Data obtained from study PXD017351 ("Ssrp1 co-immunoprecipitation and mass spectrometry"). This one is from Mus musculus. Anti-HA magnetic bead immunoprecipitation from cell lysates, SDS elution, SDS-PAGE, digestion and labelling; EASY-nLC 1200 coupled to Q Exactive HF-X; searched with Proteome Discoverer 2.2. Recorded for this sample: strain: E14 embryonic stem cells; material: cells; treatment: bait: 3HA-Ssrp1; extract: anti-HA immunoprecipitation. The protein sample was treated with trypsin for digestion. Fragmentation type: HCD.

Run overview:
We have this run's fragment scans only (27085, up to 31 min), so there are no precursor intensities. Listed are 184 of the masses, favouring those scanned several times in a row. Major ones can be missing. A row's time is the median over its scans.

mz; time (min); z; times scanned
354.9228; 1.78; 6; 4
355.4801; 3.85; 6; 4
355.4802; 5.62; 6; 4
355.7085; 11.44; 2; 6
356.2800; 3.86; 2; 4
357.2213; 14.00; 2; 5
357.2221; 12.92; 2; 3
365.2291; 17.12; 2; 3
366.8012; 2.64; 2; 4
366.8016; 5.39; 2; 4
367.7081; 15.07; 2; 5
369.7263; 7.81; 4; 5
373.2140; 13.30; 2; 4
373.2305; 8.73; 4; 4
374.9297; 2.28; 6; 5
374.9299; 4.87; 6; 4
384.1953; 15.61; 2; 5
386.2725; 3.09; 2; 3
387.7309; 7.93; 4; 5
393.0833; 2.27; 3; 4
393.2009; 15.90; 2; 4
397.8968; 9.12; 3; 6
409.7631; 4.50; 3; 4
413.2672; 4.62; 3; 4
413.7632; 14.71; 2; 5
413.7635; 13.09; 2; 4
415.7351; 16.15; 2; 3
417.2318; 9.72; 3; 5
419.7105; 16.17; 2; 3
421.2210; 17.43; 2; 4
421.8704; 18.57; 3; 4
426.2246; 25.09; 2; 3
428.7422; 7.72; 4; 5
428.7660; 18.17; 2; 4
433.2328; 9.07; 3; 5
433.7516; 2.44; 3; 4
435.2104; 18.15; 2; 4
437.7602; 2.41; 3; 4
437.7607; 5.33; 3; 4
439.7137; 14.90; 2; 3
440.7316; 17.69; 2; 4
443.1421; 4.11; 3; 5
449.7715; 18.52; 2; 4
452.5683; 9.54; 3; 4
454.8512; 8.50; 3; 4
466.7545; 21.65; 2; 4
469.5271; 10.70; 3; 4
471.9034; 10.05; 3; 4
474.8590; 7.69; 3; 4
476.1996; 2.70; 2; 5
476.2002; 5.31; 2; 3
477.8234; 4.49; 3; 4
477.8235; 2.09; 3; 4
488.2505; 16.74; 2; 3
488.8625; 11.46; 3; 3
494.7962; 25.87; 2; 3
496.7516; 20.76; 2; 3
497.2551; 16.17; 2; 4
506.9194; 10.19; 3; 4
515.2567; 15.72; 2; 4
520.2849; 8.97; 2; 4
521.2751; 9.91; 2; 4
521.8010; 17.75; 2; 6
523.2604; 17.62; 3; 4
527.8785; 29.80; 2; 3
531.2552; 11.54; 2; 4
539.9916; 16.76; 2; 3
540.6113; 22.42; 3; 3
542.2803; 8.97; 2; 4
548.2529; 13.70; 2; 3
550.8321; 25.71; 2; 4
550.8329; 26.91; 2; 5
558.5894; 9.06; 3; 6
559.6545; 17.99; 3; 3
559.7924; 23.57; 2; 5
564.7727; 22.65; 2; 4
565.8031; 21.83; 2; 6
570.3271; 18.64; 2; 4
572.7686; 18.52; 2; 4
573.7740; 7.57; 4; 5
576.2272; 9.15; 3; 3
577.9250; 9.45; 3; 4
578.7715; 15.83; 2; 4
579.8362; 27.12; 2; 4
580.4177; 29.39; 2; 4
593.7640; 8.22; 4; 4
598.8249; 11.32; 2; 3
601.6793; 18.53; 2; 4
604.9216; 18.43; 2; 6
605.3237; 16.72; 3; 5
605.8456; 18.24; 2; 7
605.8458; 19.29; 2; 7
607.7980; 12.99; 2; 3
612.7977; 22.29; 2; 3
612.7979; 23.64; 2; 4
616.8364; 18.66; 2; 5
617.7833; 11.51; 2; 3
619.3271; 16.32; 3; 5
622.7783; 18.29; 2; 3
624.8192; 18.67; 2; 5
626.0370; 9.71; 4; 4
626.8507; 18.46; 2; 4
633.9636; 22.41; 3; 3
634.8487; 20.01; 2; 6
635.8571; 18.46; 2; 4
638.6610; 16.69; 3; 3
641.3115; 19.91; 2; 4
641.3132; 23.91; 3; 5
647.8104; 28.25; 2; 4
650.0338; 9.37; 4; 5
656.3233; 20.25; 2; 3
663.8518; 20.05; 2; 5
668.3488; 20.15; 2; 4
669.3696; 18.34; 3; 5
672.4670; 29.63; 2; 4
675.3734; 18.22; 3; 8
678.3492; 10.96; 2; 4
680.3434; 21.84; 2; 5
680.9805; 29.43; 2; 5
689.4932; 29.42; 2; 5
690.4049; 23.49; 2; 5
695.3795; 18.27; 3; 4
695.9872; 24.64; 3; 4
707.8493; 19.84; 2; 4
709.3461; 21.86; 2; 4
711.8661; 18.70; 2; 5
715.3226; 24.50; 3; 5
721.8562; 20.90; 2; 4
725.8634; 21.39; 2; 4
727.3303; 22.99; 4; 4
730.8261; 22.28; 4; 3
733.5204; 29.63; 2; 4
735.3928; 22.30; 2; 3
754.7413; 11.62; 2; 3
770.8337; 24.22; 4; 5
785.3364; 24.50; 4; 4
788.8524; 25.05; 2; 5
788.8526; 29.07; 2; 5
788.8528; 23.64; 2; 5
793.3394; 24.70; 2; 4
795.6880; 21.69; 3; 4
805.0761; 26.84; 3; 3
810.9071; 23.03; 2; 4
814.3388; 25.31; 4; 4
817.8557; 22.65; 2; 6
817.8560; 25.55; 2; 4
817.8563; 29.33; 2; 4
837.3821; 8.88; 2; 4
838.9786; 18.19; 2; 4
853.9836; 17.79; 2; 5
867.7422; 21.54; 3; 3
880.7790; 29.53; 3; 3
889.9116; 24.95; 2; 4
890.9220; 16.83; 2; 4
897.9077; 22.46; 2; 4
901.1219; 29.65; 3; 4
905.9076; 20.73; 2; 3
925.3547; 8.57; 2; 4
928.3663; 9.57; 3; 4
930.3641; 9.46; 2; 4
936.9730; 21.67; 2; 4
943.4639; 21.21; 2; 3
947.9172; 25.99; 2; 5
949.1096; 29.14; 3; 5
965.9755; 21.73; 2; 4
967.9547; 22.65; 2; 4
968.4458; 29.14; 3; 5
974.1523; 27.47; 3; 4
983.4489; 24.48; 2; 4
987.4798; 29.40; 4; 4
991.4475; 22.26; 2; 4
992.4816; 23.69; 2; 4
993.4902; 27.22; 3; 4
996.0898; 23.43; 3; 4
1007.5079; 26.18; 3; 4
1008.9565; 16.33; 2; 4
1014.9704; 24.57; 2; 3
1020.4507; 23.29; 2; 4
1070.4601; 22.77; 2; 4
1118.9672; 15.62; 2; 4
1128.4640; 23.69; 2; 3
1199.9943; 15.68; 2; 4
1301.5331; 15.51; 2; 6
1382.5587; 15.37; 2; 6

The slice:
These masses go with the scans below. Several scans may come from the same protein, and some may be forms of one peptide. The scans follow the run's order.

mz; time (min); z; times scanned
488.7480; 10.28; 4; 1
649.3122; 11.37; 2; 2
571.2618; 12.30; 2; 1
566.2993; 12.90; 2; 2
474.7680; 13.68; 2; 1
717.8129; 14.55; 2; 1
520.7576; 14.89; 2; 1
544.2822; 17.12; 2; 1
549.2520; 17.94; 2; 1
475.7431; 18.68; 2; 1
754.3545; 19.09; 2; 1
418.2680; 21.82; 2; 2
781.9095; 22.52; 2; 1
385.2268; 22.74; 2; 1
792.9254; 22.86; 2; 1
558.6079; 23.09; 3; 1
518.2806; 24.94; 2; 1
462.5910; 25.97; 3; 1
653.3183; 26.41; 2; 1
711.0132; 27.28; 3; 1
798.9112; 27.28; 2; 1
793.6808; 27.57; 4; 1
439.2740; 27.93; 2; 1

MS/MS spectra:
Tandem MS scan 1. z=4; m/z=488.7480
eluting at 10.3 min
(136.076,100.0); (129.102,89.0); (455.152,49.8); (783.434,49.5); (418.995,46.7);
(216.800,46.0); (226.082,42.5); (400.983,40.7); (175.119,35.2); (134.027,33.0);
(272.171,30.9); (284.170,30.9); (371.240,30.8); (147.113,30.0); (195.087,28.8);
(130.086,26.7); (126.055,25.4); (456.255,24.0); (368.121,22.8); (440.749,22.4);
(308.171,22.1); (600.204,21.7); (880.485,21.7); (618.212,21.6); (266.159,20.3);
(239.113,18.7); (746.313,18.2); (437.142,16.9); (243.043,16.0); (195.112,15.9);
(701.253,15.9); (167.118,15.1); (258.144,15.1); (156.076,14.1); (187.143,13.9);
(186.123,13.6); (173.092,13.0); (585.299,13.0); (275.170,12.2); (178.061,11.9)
Peptide candidates: unidentified

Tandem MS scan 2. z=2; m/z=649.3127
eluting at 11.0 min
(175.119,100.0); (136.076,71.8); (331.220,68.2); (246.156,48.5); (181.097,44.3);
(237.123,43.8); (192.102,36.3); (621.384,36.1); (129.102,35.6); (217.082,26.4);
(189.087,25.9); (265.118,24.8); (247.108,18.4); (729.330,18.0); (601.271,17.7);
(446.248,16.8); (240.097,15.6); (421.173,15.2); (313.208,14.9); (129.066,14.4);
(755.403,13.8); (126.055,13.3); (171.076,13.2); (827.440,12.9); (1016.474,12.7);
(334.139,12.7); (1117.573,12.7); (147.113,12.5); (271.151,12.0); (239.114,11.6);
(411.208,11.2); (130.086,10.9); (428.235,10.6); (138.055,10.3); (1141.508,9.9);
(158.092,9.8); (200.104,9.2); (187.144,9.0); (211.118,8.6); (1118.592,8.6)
Peptide candidates:
- YTSSLQGDDRR [90%]
Peak labels: 136.076 = Imm-Y, 158.092 = y1-NH3, 171.076 = int(TS-H2O), 175.119 = y1, 189.087 = int(TS), 237.123 = a2, 247.108 = b2-H2O, 265.118 = b2, 313.208 = y2-H2O, 331.220 = y2, 334.139 = b3-H2O, 421.173 = b4-H2O, 428.235 = y3-H2O, 446.248 = y3, 601.271 = y5-NH3, 729.330 = y6-NH3, 1016.474 = y9-NH3

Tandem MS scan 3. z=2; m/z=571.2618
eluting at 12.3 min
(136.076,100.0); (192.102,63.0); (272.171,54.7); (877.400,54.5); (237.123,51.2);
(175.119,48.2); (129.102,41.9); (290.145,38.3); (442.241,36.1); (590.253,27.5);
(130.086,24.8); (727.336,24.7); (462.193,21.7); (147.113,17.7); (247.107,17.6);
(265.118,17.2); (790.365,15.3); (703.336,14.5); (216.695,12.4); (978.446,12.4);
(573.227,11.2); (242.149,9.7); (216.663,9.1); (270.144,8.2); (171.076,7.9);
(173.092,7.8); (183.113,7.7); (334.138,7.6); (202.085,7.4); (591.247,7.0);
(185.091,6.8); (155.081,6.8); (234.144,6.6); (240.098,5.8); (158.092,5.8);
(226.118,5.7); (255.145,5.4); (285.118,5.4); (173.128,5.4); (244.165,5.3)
Compared with scan 2, this peptide measures about 156.10 Da lighter. Recurring here: scan 2's b2 and y1. Shifted by that mass: scan 2's y3 to 290.145 (y2 here).
Peptide candidates:
- YTSSLQGDDR [99%]
Peak labels: 136.076 = Imm-Y, 158.092 = y1-NH3, 175.119 = y1, 237.123 = a2, 242.149 = int(LQ), 247.107 = b2-H2O, 265.118 = b2, 290.145 = y2, 334.138 = b3-H2O, 462.193 = y4, 573.227 = y5-NH3, 590.253 = y5, 703.336 = y6, 790.365 = y7, 877.400 = y8, 978.446 = y9

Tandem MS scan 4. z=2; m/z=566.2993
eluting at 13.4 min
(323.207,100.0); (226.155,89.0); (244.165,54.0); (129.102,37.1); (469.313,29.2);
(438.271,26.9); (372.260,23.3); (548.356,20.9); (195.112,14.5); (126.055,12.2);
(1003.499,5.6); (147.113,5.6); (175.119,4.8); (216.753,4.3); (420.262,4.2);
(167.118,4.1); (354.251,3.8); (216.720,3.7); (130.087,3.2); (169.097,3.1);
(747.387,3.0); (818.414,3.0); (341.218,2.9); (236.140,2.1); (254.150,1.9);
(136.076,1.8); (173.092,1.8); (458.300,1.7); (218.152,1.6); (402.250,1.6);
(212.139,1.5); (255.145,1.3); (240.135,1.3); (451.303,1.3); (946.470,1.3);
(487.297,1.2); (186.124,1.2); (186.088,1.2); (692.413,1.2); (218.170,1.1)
Peptide candidates:
- KGQAC[+58.0055]VQLAR [90%]
Peak labels: 169.097 = b2-NH3, 175.119 = y1, 186.124 = b2, 487.297 = y4, 747.387 = y6, 818.414 = y7, 946.470 = y8, 1003.499 = y9

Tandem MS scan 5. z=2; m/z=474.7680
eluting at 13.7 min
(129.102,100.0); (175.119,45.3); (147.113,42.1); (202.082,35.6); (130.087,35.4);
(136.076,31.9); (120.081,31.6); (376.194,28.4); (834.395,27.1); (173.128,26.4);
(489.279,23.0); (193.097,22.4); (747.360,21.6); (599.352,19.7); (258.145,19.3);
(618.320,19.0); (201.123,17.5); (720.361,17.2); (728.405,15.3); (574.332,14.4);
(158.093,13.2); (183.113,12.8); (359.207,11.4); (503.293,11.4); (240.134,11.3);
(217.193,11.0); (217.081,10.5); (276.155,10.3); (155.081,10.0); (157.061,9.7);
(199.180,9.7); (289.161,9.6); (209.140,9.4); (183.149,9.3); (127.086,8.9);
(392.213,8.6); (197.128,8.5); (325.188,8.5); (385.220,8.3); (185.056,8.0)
Peptide candidates:
- KVLC[+58.0055]VAEK at M+1 [75%]
Peak labels: 129.102 = y1-H2O, 130.087 = y1-NH3, 147.113 = y1, 258.145 = y2-H2O, 276.155 = y2, 392.213 = b7-H2O++, 720.361 = y6

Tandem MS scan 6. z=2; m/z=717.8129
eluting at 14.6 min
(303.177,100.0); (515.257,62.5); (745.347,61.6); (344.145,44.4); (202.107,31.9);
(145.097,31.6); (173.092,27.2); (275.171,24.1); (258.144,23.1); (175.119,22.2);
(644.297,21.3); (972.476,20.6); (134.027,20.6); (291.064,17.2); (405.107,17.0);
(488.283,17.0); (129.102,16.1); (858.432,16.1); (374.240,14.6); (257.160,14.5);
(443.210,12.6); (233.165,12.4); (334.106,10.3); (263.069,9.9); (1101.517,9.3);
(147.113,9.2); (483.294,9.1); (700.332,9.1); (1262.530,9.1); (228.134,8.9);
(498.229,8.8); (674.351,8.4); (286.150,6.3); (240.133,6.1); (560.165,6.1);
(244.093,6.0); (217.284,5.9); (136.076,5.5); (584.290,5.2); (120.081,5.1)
Peptide candidates:
- TAC[+58.0055]ENLTEPDQR [90%]
Peak labels: 145.097 = a2, 173.092 = b2, 175.119 = y1, 228.134 = int(NL), 244.093 = int(EN), 263.069 = int(C[+58.0055]E-CO), 286.150 = y2-NH3, 291.064 = int(C[+58.0055]E), 303.177 = y2, 334.106 = b3, 405.107 = int(C[+58.0055]EN), 498.229 = y4-NH3, 515.257 = y4, 560.165 = b5-NH3, 644.297 = y5, 745.347 = y6, 858.432 = y7, 972.476 = y8, 1101.517 = y9, 1262.530 = y10

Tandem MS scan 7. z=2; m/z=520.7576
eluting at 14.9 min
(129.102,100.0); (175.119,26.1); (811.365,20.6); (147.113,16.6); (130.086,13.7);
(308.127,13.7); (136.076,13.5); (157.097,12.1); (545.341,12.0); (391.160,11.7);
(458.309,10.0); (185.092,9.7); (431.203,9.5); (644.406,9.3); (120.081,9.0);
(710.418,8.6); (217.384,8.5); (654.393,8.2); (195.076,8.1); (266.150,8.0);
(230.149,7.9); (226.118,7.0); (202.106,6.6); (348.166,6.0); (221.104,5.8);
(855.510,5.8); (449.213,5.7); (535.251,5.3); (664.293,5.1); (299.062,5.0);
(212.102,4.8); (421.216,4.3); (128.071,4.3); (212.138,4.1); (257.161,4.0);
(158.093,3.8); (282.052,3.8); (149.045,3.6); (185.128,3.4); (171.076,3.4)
Peptide candidates:
- TKFENLC[+58.0055]K [90%]
Peak labels: 120.081 = Imm-F, 129.102 = y1-H2O, 130.086 = y1-NH3, 147.113 = y1, 212.138 = b2-H2O, 230.149 = b2, 308.127 = y2, 391.160 = int(FEN), 421.216 = y3, 535.251 = y4, 664.293 = y5, 811.365 = y6

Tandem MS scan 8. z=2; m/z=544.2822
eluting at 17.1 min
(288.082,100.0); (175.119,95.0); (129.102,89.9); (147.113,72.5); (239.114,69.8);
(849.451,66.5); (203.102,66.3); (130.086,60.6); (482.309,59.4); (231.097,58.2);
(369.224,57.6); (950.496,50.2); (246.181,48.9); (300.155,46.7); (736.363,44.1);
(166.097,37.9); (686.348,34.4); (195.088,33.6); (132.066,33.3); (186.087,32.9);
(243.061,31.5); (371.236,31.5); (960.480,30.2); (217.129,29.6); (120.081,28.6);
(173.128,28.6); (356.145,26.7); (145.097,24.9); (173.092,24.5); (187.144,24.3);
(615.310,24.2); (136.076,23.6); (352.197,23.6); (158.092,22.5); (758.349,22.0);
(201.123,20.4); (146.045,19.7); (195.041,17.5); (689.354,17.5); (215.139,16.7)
Peptide candidates:
- HTITVSC[+58.0055]LR [90%]
Peak labels: 158.092 = y1-NH3, 175.119 = y1, 239.114 = b2, 352.197 = b3, 736.363 = y6, 849.451 = y7, 950.496 = y8

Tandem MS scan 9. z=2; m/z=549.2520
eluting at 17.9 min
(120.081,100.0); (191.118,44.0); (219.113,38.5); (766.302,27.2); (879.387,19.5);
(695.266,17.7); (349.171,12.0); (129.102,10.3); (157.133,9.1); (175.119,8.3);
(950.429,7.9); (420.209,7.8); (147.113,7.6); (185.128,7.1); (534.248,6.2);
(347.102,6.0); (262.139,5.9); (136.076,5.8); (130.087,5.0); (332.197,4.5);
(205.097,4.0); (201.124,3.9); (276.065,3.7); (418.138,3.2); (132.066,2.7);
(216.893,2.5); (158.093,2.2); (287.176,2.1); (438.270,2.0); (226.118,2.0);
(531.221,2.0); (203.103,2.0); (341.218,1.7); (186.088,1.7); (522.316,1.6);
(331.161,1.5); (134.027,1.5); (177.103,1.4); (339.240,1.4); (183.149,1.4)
Peptide candidates:
- FALAC[+58.0055]NASDK [90%]
Peak labels: 120.081 = Imm-F, 129.102 = y1-H2O, 130.087 = y1-NH3, 147.113 = y1, 157.133 = int(AL-CO), 158.093 = int(NA-CO), 185.128 = int(AL), 186.088 = int(NA), 191.118 = a2, 219.113 = b2, 262.139 = y2, 276.065 = int(C[+58.0055]N), 331.161 = y3-H2O, 332.197 = b3, 347.102 = int(AC[+58.0055]N), 349.171 = y3, 418.138 = int(AC[+58.0055]NA), 420.209 = y4, 534.248 = y5, 695.266 = y6, 766.302 = y7, 879.387 = y8, 950.429 = y9

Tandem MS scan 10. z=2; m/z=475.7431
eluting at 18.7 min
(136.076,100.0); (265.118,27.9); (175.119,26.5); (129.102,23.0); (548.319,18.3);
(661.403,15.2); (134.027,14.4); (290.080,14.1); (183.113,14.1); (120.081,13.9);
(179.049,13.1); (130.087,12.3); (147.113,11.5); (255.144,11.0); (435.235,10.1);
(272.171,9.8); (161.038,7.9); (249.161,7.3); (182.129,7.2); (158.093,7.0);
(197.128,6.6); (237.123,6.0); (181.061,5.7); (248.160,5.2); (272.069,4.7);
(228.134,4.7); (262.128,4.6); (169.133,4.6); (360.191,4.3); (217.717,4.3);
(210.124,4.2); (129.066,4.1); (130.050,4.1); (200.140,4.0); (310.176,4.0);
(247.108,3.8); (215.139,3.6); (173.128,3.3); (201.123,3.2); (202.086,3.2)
Peptide candidates:
- C[+58.0055]QIIYPR [90%]
Peak labels: 134.027 = a1, 136.076 = Imm-Y, 158.093 = y1-NH3, 175.119 = y1, 255.144 = y2-NH3, 272.069 = b2-H2O, 272.171 = y2, 290.080 = b2, 435.235 = y3, 548.319 = y4, 661.403 = y5

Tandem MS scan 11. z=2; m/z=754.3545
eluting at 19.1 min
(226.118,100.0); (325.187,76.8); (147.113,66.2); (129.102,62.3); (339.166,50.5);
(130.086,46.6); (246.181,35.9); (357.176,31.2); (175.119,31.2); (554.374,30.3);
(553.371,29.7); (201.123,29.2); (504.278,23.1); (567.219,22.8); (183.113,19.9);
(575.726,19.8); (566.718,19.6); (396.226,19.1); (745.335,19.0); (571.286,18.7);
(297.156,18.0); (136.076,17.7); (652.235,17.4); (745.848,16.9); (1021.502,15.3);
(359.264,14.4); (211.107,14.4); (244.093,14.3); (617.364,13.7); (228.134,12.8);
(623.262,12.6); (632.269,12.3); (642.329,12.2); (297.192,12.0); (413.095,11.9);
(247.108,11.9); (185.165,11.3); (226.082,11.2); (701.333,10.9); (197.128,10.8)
Peptide candidates:
- QDLEC[+58.0055]DKISLER at M+1 [70%]
Peak labels: 175.119 = y1, 226.082 = b2-H2O, 244.093 = b2, 339.166 = b3-H2O, 357.176 = b3, 504.278 = y4, 617.364 = y5, 1021.502 = y8

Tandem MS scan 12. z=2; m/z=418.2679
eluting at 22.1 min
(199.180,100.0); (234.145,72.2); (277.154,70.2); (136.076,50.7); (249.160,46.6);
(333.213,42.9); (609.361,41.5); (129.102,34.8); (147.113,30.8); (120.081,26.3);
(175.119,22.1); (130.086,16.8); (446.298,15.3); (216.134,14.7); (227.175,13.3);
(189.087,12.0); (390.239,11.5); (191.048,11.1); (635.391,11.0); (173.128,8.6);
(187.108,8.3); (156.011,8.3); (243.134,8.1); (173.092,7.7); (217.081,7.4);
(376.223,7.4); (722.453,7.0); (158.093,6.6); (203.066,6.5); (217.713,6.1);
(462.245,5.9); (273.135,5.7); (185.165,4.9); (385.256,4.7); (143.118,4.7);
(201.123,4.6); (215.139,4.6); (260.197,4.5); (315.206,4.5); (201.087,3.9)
Peptide candidates:
- LIYLVSK [99%]
Peak labels: 129.102 = y1-H2O, 130.086 = y1-NH3, 136.076 = Imm-Y, 147.113 = y1, 187.108 = int(VS), 199.180 = a2, 215.139 = y4-NH3++, 216.134 = y2-H2O, 227.175 = b2, 234.145 = y2, 249.160 = int(IY-CO), 277.154 = int(IY), 315.206 = y3-H2O, 333.213 = y3, 376.223 = int(YLV), 390.239 = b3, 446.298 = y4, 609.361 = y5

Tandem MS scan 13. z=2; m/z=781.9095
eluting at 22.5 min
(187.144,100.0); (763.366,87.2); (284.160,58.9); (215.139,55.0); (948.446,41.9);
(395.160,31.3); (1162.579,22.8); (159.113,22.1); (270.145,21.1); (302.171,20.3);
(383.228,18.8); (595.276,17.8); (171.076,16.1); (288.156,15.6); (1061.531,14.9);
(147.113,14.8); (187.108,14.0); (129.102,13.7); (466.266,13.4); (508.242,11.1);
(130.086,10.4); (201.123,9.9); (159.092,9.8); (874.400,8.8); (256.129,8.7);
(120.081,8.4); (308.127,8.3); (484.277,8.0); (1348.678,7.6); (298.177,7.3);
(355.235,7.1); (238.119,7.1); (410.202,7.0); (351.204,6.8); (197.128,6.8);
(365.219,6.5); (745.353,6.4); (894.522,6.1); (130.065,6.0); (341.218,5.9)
Peptide candidates:
- TLSVTIGQPASISC[+58.0055]K [90%]
Peak labels: 129.102 = y1-H2O, 130.086 = y1-NH3, 147.113 = y1, 159.113 = int(SV-CO), 187.108 = int(SV), 187.144 = a2, 197.128 = b2-H2O, 201.123 = int(LS), 215.139 = b2, 238.119 = int(PAS-H2O), 256.129 = int(PAS), 270.145 = int(SVT-H2O), 284.160 = b3-H2O, 288.156 = int(SVT), 302.171 = b3, 308.127 = y2, 383.228 = b4-H2O, 395.160 = y3, 484.277 = b5-H2O, 508.242 = y4, 595.276 = y5, 745.353 = y7-H2O, 763.366 = y7, 874.400 = y8-NH3, 948.446 = y9, 1061.531 = y10, 1162.579 = y11, 1348.678 = y13

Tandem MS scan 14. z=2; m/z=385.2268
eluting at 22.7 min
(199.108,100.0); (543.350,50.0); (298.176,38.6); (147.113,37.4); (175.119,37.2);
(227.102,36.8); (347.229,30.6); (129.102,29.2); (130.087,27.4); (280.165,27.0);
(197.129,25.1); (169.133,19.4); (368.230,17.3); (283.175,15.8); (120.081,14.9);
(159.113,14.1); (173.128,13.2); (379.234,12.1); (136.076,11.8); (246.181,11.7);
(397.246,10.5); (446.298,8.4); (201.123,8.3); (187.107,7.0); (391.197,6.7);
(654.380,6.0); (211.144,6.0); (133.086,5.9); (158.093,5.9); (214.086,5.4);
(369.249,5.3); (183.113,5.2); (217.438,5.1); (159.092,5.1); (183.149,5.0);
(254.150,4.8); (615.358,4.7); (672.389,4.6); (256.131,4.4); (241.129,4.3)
Peptide candidates:
- PEVLSPK [20%]
- EPVPVTK [15%]
- PEVPVTK [5%]
Peak labels (top candidate): 129.102 = y1-H2O, 130.087 = y1-NH3, 147.113 = y1, 173.128 = int(LS-CO), 183.113 = int(LS-H2O), 199.108 = a2, 201.123 = int(LS), 227.102 = b2, 298.176 = a3, 397.246 = int(VLSP), 543.350 = y5, 654.380 = y6-H2O, 672.389 = y6

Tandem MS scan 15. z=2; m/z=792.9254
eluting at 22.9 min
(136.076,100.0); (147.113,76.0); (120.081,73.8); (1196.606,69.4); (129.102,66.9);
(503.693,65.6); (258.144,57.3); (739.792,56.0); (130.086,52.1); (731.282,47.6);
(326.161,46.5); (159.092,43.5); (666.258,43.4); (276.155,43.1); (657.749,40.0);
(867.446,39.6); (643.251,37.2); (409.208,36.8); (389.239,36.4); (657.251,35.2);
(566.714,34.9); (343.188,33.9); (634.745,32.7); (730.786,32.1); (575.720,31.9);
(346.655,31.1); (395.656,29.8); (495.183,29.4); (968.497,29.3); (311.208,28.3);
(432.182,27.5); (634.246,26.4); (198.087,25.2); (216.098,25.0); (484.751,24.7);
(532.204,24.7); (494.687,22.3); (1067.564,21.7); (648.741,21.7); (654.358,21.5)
Peptide candidates:
- WRPQALDTVELEK [99%]
Peak labels: 129.102 = y1-H2O, 130.086 = y1-NH3, 147.113 = y1, 159.092 = Imm-W, 258.144 = y2-H2O, 276.155 = y2, 326.161 = b2-NH3, 343.188 = b2, 389.239 = y3, 484.751 = b8++, 867.446 = b7, 968.497 = b8, 1067.564 = b9, 1196.606 = b10

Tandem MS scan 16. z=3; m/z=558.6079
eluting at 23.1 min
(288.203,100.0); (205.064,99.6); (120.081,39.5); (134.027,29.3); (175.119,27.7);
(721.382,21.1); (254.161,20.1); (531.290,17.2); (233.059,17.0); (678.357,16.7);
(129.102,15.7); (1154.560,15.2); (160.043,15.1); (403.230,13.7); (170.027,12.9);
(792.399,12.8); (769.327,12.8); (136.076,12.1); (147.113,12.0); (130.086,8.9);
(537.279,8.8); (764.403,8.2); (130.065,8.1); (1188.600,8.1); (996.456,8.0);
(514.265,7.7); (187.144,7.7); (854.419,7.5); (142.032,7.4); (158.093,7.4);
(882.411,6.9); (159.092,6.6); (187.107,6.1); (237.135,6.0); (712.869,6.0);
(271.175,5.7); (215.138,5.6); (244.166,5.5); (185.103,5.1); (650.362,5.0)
Peptide candidates:
- AC[+58.0055]PRPEGLNFQDLR [90%]
Peak labels: 120.081 = Imm-F, 158.093 = y1-NH3, 175.119 = y1, 205.064 = a2, 233.059 = b2, 254.161 = int(PR), 271.175 = y2-NH3, 288.203 = y2, 403.230 = y3, 514.265 = y4-NH3, 531.290 = y4, 537.279 = int(PRPEG), 650.362 = int(PRPEGL), 678.357 = y5, 712.869 = y12-NH3++, 721.382 = y12++, 769.327 = b7, 792.399 = y6, 854.419 = a8, 882.411 = b8, 996.456 = b9, 1188.600 = y10

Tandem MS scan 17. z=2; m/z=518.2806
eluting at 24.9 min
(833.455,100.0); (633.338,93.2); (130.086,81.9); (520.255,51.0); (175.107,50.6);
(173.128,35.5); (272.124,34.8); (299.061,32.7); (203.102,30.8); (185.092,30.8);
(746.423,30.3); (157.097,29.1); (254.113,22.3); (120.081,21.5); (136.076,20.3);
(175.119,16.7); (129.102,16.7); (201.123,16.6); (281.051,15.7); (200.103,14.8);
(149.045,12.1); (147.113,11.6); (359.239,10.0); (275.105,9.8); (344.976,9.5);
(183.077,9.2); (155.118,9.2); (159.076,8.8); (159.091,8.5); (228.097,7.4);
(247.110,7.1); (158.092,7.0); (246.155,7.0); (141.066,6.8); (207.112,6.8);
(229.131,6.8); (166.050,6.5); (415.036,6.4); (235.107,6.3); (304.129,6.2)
Peptide candidates:
- TTSILC[+58.0055]LAR [90%]
Peak labels: 158.092 = y1-NH3, 173.128 = int(SI-CO), 175.107 = a2, 175.119 = y1, 185.092 = b2-H2O, 201.123 = int(SI), 203.102 = b2, 229.131 = y2-NH3, 246.155 = y2, 247.110 = int(LC[+58.0055]-CO), 272.124 = b3-H2O, 275.105 = int(LC[+58.0055]), 359.239 = y3, 520.255 = y4, 633.338 = y5, 746.423 = y6, 833.455 = y7

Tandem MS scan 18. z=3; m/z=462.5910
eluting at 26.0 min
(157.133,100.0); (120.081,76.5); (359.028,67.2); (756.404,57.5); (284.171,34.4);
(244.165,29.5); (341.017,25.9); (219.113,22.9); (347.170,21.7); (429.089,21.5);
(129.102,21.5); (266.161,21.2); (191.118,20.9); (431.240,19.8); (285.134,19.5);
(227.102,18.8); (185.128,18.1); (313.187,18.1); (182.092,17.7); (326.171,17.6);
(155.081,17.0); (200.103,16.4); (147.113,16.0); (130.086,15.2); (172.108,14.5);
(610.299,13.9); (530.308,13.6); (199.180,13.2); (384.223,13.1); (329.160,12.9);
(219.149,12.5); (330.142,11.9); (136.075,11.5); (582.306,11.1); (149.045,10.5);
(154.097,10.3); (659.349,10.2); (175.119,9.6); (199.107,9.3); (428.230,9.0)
Peptide candidates:
- AIQAFVPEVFHK [99%]
Peak labels: 120.081 = Imm-F, 129.102 = y1-H2O, 130.086 = y1-NH3, 147.113 = y1, 157.133 = a2, 172.108 = int(QA-CO), 185.128 = b2, 191.118 = int(AF-CO), 199.107 = int(PE-CO), 200.103 = int(QA), 219.113 = int(AF), 227.102 = int(PE), 266.161 = y2-H2O, 284.171 = y2, 285.134 = int(FH), 313.187 = b3, 326.171 = int(VPE), 347.170 = int(QAF), 384.223 = b4, 431.240 = y3, 530.308 = y4, 610.299 = int(PEVFH), 659.349 = y5, 756.404 = y6

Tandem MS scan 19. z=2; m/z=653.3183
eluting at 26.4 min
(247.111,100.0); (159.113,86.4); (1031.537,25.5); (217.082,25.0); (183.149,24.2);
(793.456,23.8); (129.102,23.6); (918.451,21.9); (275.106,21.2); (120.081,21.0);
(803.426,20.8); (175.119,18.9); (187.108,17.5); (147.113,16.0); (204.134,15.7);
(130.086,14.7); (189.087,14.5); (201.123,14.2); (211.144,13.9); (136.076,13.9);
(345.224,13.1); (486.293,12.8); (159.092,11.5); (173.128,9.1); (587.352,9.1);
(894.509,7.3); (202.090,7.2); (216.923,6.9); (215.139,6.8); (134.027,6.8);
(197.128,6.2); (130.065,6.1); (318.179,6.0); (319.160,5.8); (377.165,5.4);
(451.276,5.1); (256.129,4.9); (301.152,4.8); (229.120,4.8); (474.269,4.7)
Peptide candidates:
- C[+58.0055]ILDSELEGIR [90%]
Peak labels: 134.027 = a1, 175.119 = y1, 247.111 = a2, 275.106 = b2, 345.224 = y3, 474.269 = y4, 587.352 = y5, 803.426 = y7, 918.451 = y8, 1031.537 = y9

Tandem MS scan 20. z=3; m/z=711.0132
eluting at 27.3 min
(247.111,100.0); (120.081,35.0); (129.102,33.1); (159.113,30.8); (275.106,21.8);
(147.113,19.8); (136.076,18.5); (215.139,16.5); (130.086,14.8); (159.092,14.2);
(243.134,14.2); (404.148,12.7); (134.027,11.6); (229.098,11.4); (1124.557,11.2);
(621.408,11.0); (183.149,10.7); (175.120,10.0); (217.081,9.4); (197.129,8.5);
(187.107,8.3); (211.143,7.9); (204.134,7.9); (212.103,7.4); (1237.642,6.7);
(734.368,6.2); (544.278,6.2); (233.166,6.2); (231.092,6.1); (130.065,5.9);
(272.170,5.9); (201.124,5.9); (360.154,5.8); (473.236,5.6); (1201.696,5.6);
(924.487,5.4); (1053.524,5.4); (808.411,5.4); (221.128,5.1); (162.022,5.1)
Peptide candidates:
- C[+58.0055]LELFTELAEDKENYKK [90%]
Peak labels: 120.081 = Imm-F, 129.102 = y1-H2O, 130.086 = y1-NH3, 134.027 = a1, 136.076 = Imm-Y, 147.113 = y1, 215.139 = int(LE-CO), 243.134 = int(LE), 247.111 = a2, 275.106 = b2, 404.148 = b3, 734.368 = y12++, 924.487 = y7, 1053.524 = y8, 1124.557 = y9, 1237.642 = y10

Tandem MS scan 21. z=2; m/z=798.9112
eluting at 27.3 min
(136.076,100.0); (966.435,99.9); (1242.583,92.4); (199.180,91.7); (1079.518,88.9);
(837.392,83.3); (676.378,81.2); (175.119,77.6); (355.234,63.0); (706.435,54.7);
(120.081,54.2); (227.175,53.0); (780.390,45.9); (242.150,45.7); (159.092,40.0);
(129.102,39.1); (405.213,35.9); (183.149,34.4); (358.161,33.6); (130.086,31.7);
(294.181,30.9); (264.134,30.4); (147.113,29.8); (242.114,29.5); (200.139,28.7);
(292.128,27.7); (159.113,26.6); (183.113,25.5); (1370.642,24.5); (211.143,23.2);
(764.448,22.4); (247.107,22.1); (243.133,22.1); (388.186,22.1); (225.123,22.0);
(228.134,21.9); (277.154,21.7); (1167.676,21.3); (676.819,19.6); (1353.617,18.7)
Peptide candidates:
- ILQYLEC[+58.0055]PQYLR [90%]
Peak labels: 136.076 = Imm-Y, 175.119 = y1, 199.180 = a2, 225.123 = int(LE-H2O), 227.175 = b2, 242.150 = int(LQ), 243.133 = int(LE), 264.134 = int(QY-CO), 277.154 = int(YL), 292.128 = int(QY), 355.234 = b3, 405.213 = int(LQY), 676.378 = y5, 676.819 = y10-H2O++, 837.392 = y6, 966.435 = y7, 1079.518 = y8, 1242.583 = y9, 1353.617 = y10-NH3, 1370.642 = y10

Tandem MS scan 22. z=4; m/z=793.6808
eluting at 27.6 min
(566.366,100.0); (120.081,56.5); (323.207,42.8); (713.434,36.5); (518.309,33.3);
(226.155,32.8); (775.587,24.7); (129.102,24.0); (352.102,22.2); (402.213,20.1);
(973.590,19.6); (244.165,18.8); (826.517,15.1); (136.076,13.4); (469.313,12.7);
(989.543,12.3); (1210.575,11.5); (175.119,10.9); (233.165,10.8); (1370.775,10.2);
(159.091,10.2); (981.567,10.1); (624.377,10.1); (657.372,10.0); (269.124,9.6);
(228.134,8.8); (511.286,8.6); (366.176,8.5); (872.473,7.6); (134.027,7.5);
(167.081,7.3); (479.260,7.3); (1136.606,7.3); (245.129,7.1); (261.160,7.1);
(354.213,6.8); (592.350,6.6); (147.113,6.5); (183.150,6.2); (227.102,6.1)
Peptide candidates:
- IPKPSTPPGSSC[+58.0055]PPGNILGGPSVFIFPPKPK [90%]
Peak labels: 120.081 = Imm-F, 129.102 = y1-H2O, 147.113 = y1, 183.150 = a2, 226.155 = y2-H2O, 228.134 = int(NI), 233.165 = int(FI-CO), 244.165 = y2, 245.129 = int(FP), 261.160 = int(FI), 269.124 = int(PGN), 323.207 = int(PKP), 366.176 = int(PPGN), 469.313 = y4, 479.260 = int(PPGNI), 511.286 = int(PKPST), 566.366 = y5, 592.350 = int(PPGNIL), 624.377 = b6, 713.434 = y6, 826.517 = y7, 973.590 = y8, 981.567 = y19++, 1210.575 = b12, 1370.775 = y13

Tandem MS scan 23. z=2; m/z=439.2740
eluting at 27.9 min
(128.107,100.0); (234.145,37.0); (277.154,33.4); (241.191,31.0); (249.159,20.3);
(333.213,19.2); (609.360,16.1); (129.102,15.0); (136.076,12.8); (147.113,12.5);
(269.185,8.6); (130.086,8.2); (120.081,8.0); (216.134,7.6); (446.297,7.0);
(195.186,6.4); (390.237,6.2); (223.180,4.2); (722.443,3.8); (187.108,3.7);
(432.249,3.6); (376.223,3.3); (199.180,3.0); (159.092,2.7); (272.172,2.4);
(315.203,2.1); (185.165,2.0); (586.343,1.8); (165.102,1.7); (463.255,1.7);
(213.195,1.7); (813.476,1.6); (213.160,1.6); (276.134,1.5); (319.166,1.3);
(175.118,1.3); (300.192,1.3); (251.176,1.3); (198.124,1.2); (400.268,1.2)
Compared with scan 12, the neutral mass is about 42.01 Da heavier. Recurring here: scan 12's y1, y2, y3, y4 and y5. Shifted by that mass: that scan's b2 to 269.185, b3 to 432.249.
Peptide candidates:
- [Acetyl]-LIYLVSK [90%]
Peak labels: 128.107 = a1, 129.102 = y1-H2O, 130.086 = y1-NH3, 136.076 = Imm-Y, 147.113 = y1, 185.165 = int(LV-CO), 187.108 = int(VS), 213.160 = int(LV), 216.134 = y2-H2O, 234.145 = y2, 241.191 = a2, 249.159 = int(IY-CO), 251.176 = b2-H2O, 269.185 = b2, 277.154 = int(IY), 300.192 = int(LVS), 315.203 = y3-H2O, 333.213 = y3, 376.223 = int(YLV), 390.237 = int(IYL), 432.249 = b3, 446.297 = y4, 463.255 = int(YLVS), 609.360 = y5, 722.443 = y6

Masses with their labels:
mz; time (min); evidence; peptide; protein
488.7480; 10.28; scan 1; unknown; -
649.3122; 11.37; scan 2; YTSSLQGDDRR; a variant or close relative of Top3a
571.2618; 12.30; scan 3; YTSSLQGDDR; a variant or close relative of Top3a
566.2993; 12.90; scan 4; KGQAC[+58.0055]VQLAR; Spout1
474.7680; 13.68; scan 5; KVLC[+58.0055]VAEK at M+1 (uncertain); Top3a, if the peptide is right
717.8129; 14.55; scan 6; TAC[+58.0055]ENLTEPDQR; Top3a
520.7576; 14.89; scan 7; TKFENLC[+58.0055]K; Hsp90aa1
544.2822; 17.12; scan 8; HTITVSC[+58.0055]LR; Taf2
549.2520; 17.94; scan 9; FALAC[+58.0055]NASDK; Rfc2
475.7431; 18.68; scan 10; C[+58.0055]QIIYPR; Trip13
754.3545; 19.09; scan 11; QDLEC[+58.0055]DKISLER at M+1 (uncertain); Cgn (or a close relative), if the peptide is right
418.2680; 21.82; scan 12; LIYLVSK; Igk
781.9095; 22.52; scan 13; TLSVTIGQPASISC[+58.0055]K; Igk
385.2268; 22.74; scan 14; PEVLSPK (only a guess); -
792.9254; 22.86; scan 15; WRPQALDTVELEK; Top3a
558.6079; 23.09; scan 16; AC[+58.0055]PRPEGLNFQDLR; Rpa2
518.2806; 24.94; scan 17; TTSILC[+58.0055]LAR; Rfc2
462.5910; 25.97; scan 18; AIQAFVPEVFHK; Top3a
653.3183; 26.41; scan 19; C[+58.0055]ILDSELEGIR; Gcat
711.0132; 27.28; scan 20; C[+58.0055]LELFTELAEDKENYKK; Hsp90aa1
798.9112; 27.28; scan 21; ILQYLEC[+58.0055]PQYLR; Spout1
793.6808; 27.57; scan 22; IPKPSTPPGSSC[+58.0055]PPGNILGGPSVFIFPPKPK; Ig gamma-3 chain C region (P03987)
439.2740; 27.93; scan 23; [Acetyl]-LIYLVSK; Igk

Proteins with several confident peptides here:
- Scans 2, 3, 6, 15 and 18: 5 peptides of DNA topoisomerase 3-alpha (Top3a, O70157) or of its close relatives. Scan 5 may belong here too.
- Scans 4 and 21: 2 peptides of 28S rRNA (uridine-N(3))-methyltransferase (Spout1, Q3UHX9). These scans cover residues 136-157 of its 385 residues.
- Scans 7 and 20: 2 peptides of Heat shock protein HSP 90-alpha (Hsp90aa1, P07901). These scans cover residues 421-437 and 567-574 of its 733 residues.
- Scans 9 and 17: 2 peptides of Replication factor C subunit 2 (Rfc2, Q9WUK4). These scans cover residues 78-86 and 162-171 of its 349 residues.
- Scans 12, 13 and 23: 2 peptides of Igk protein (Igk, Q58EU8). These scans cover residues 30-44 and 72-78 of its 239 residues.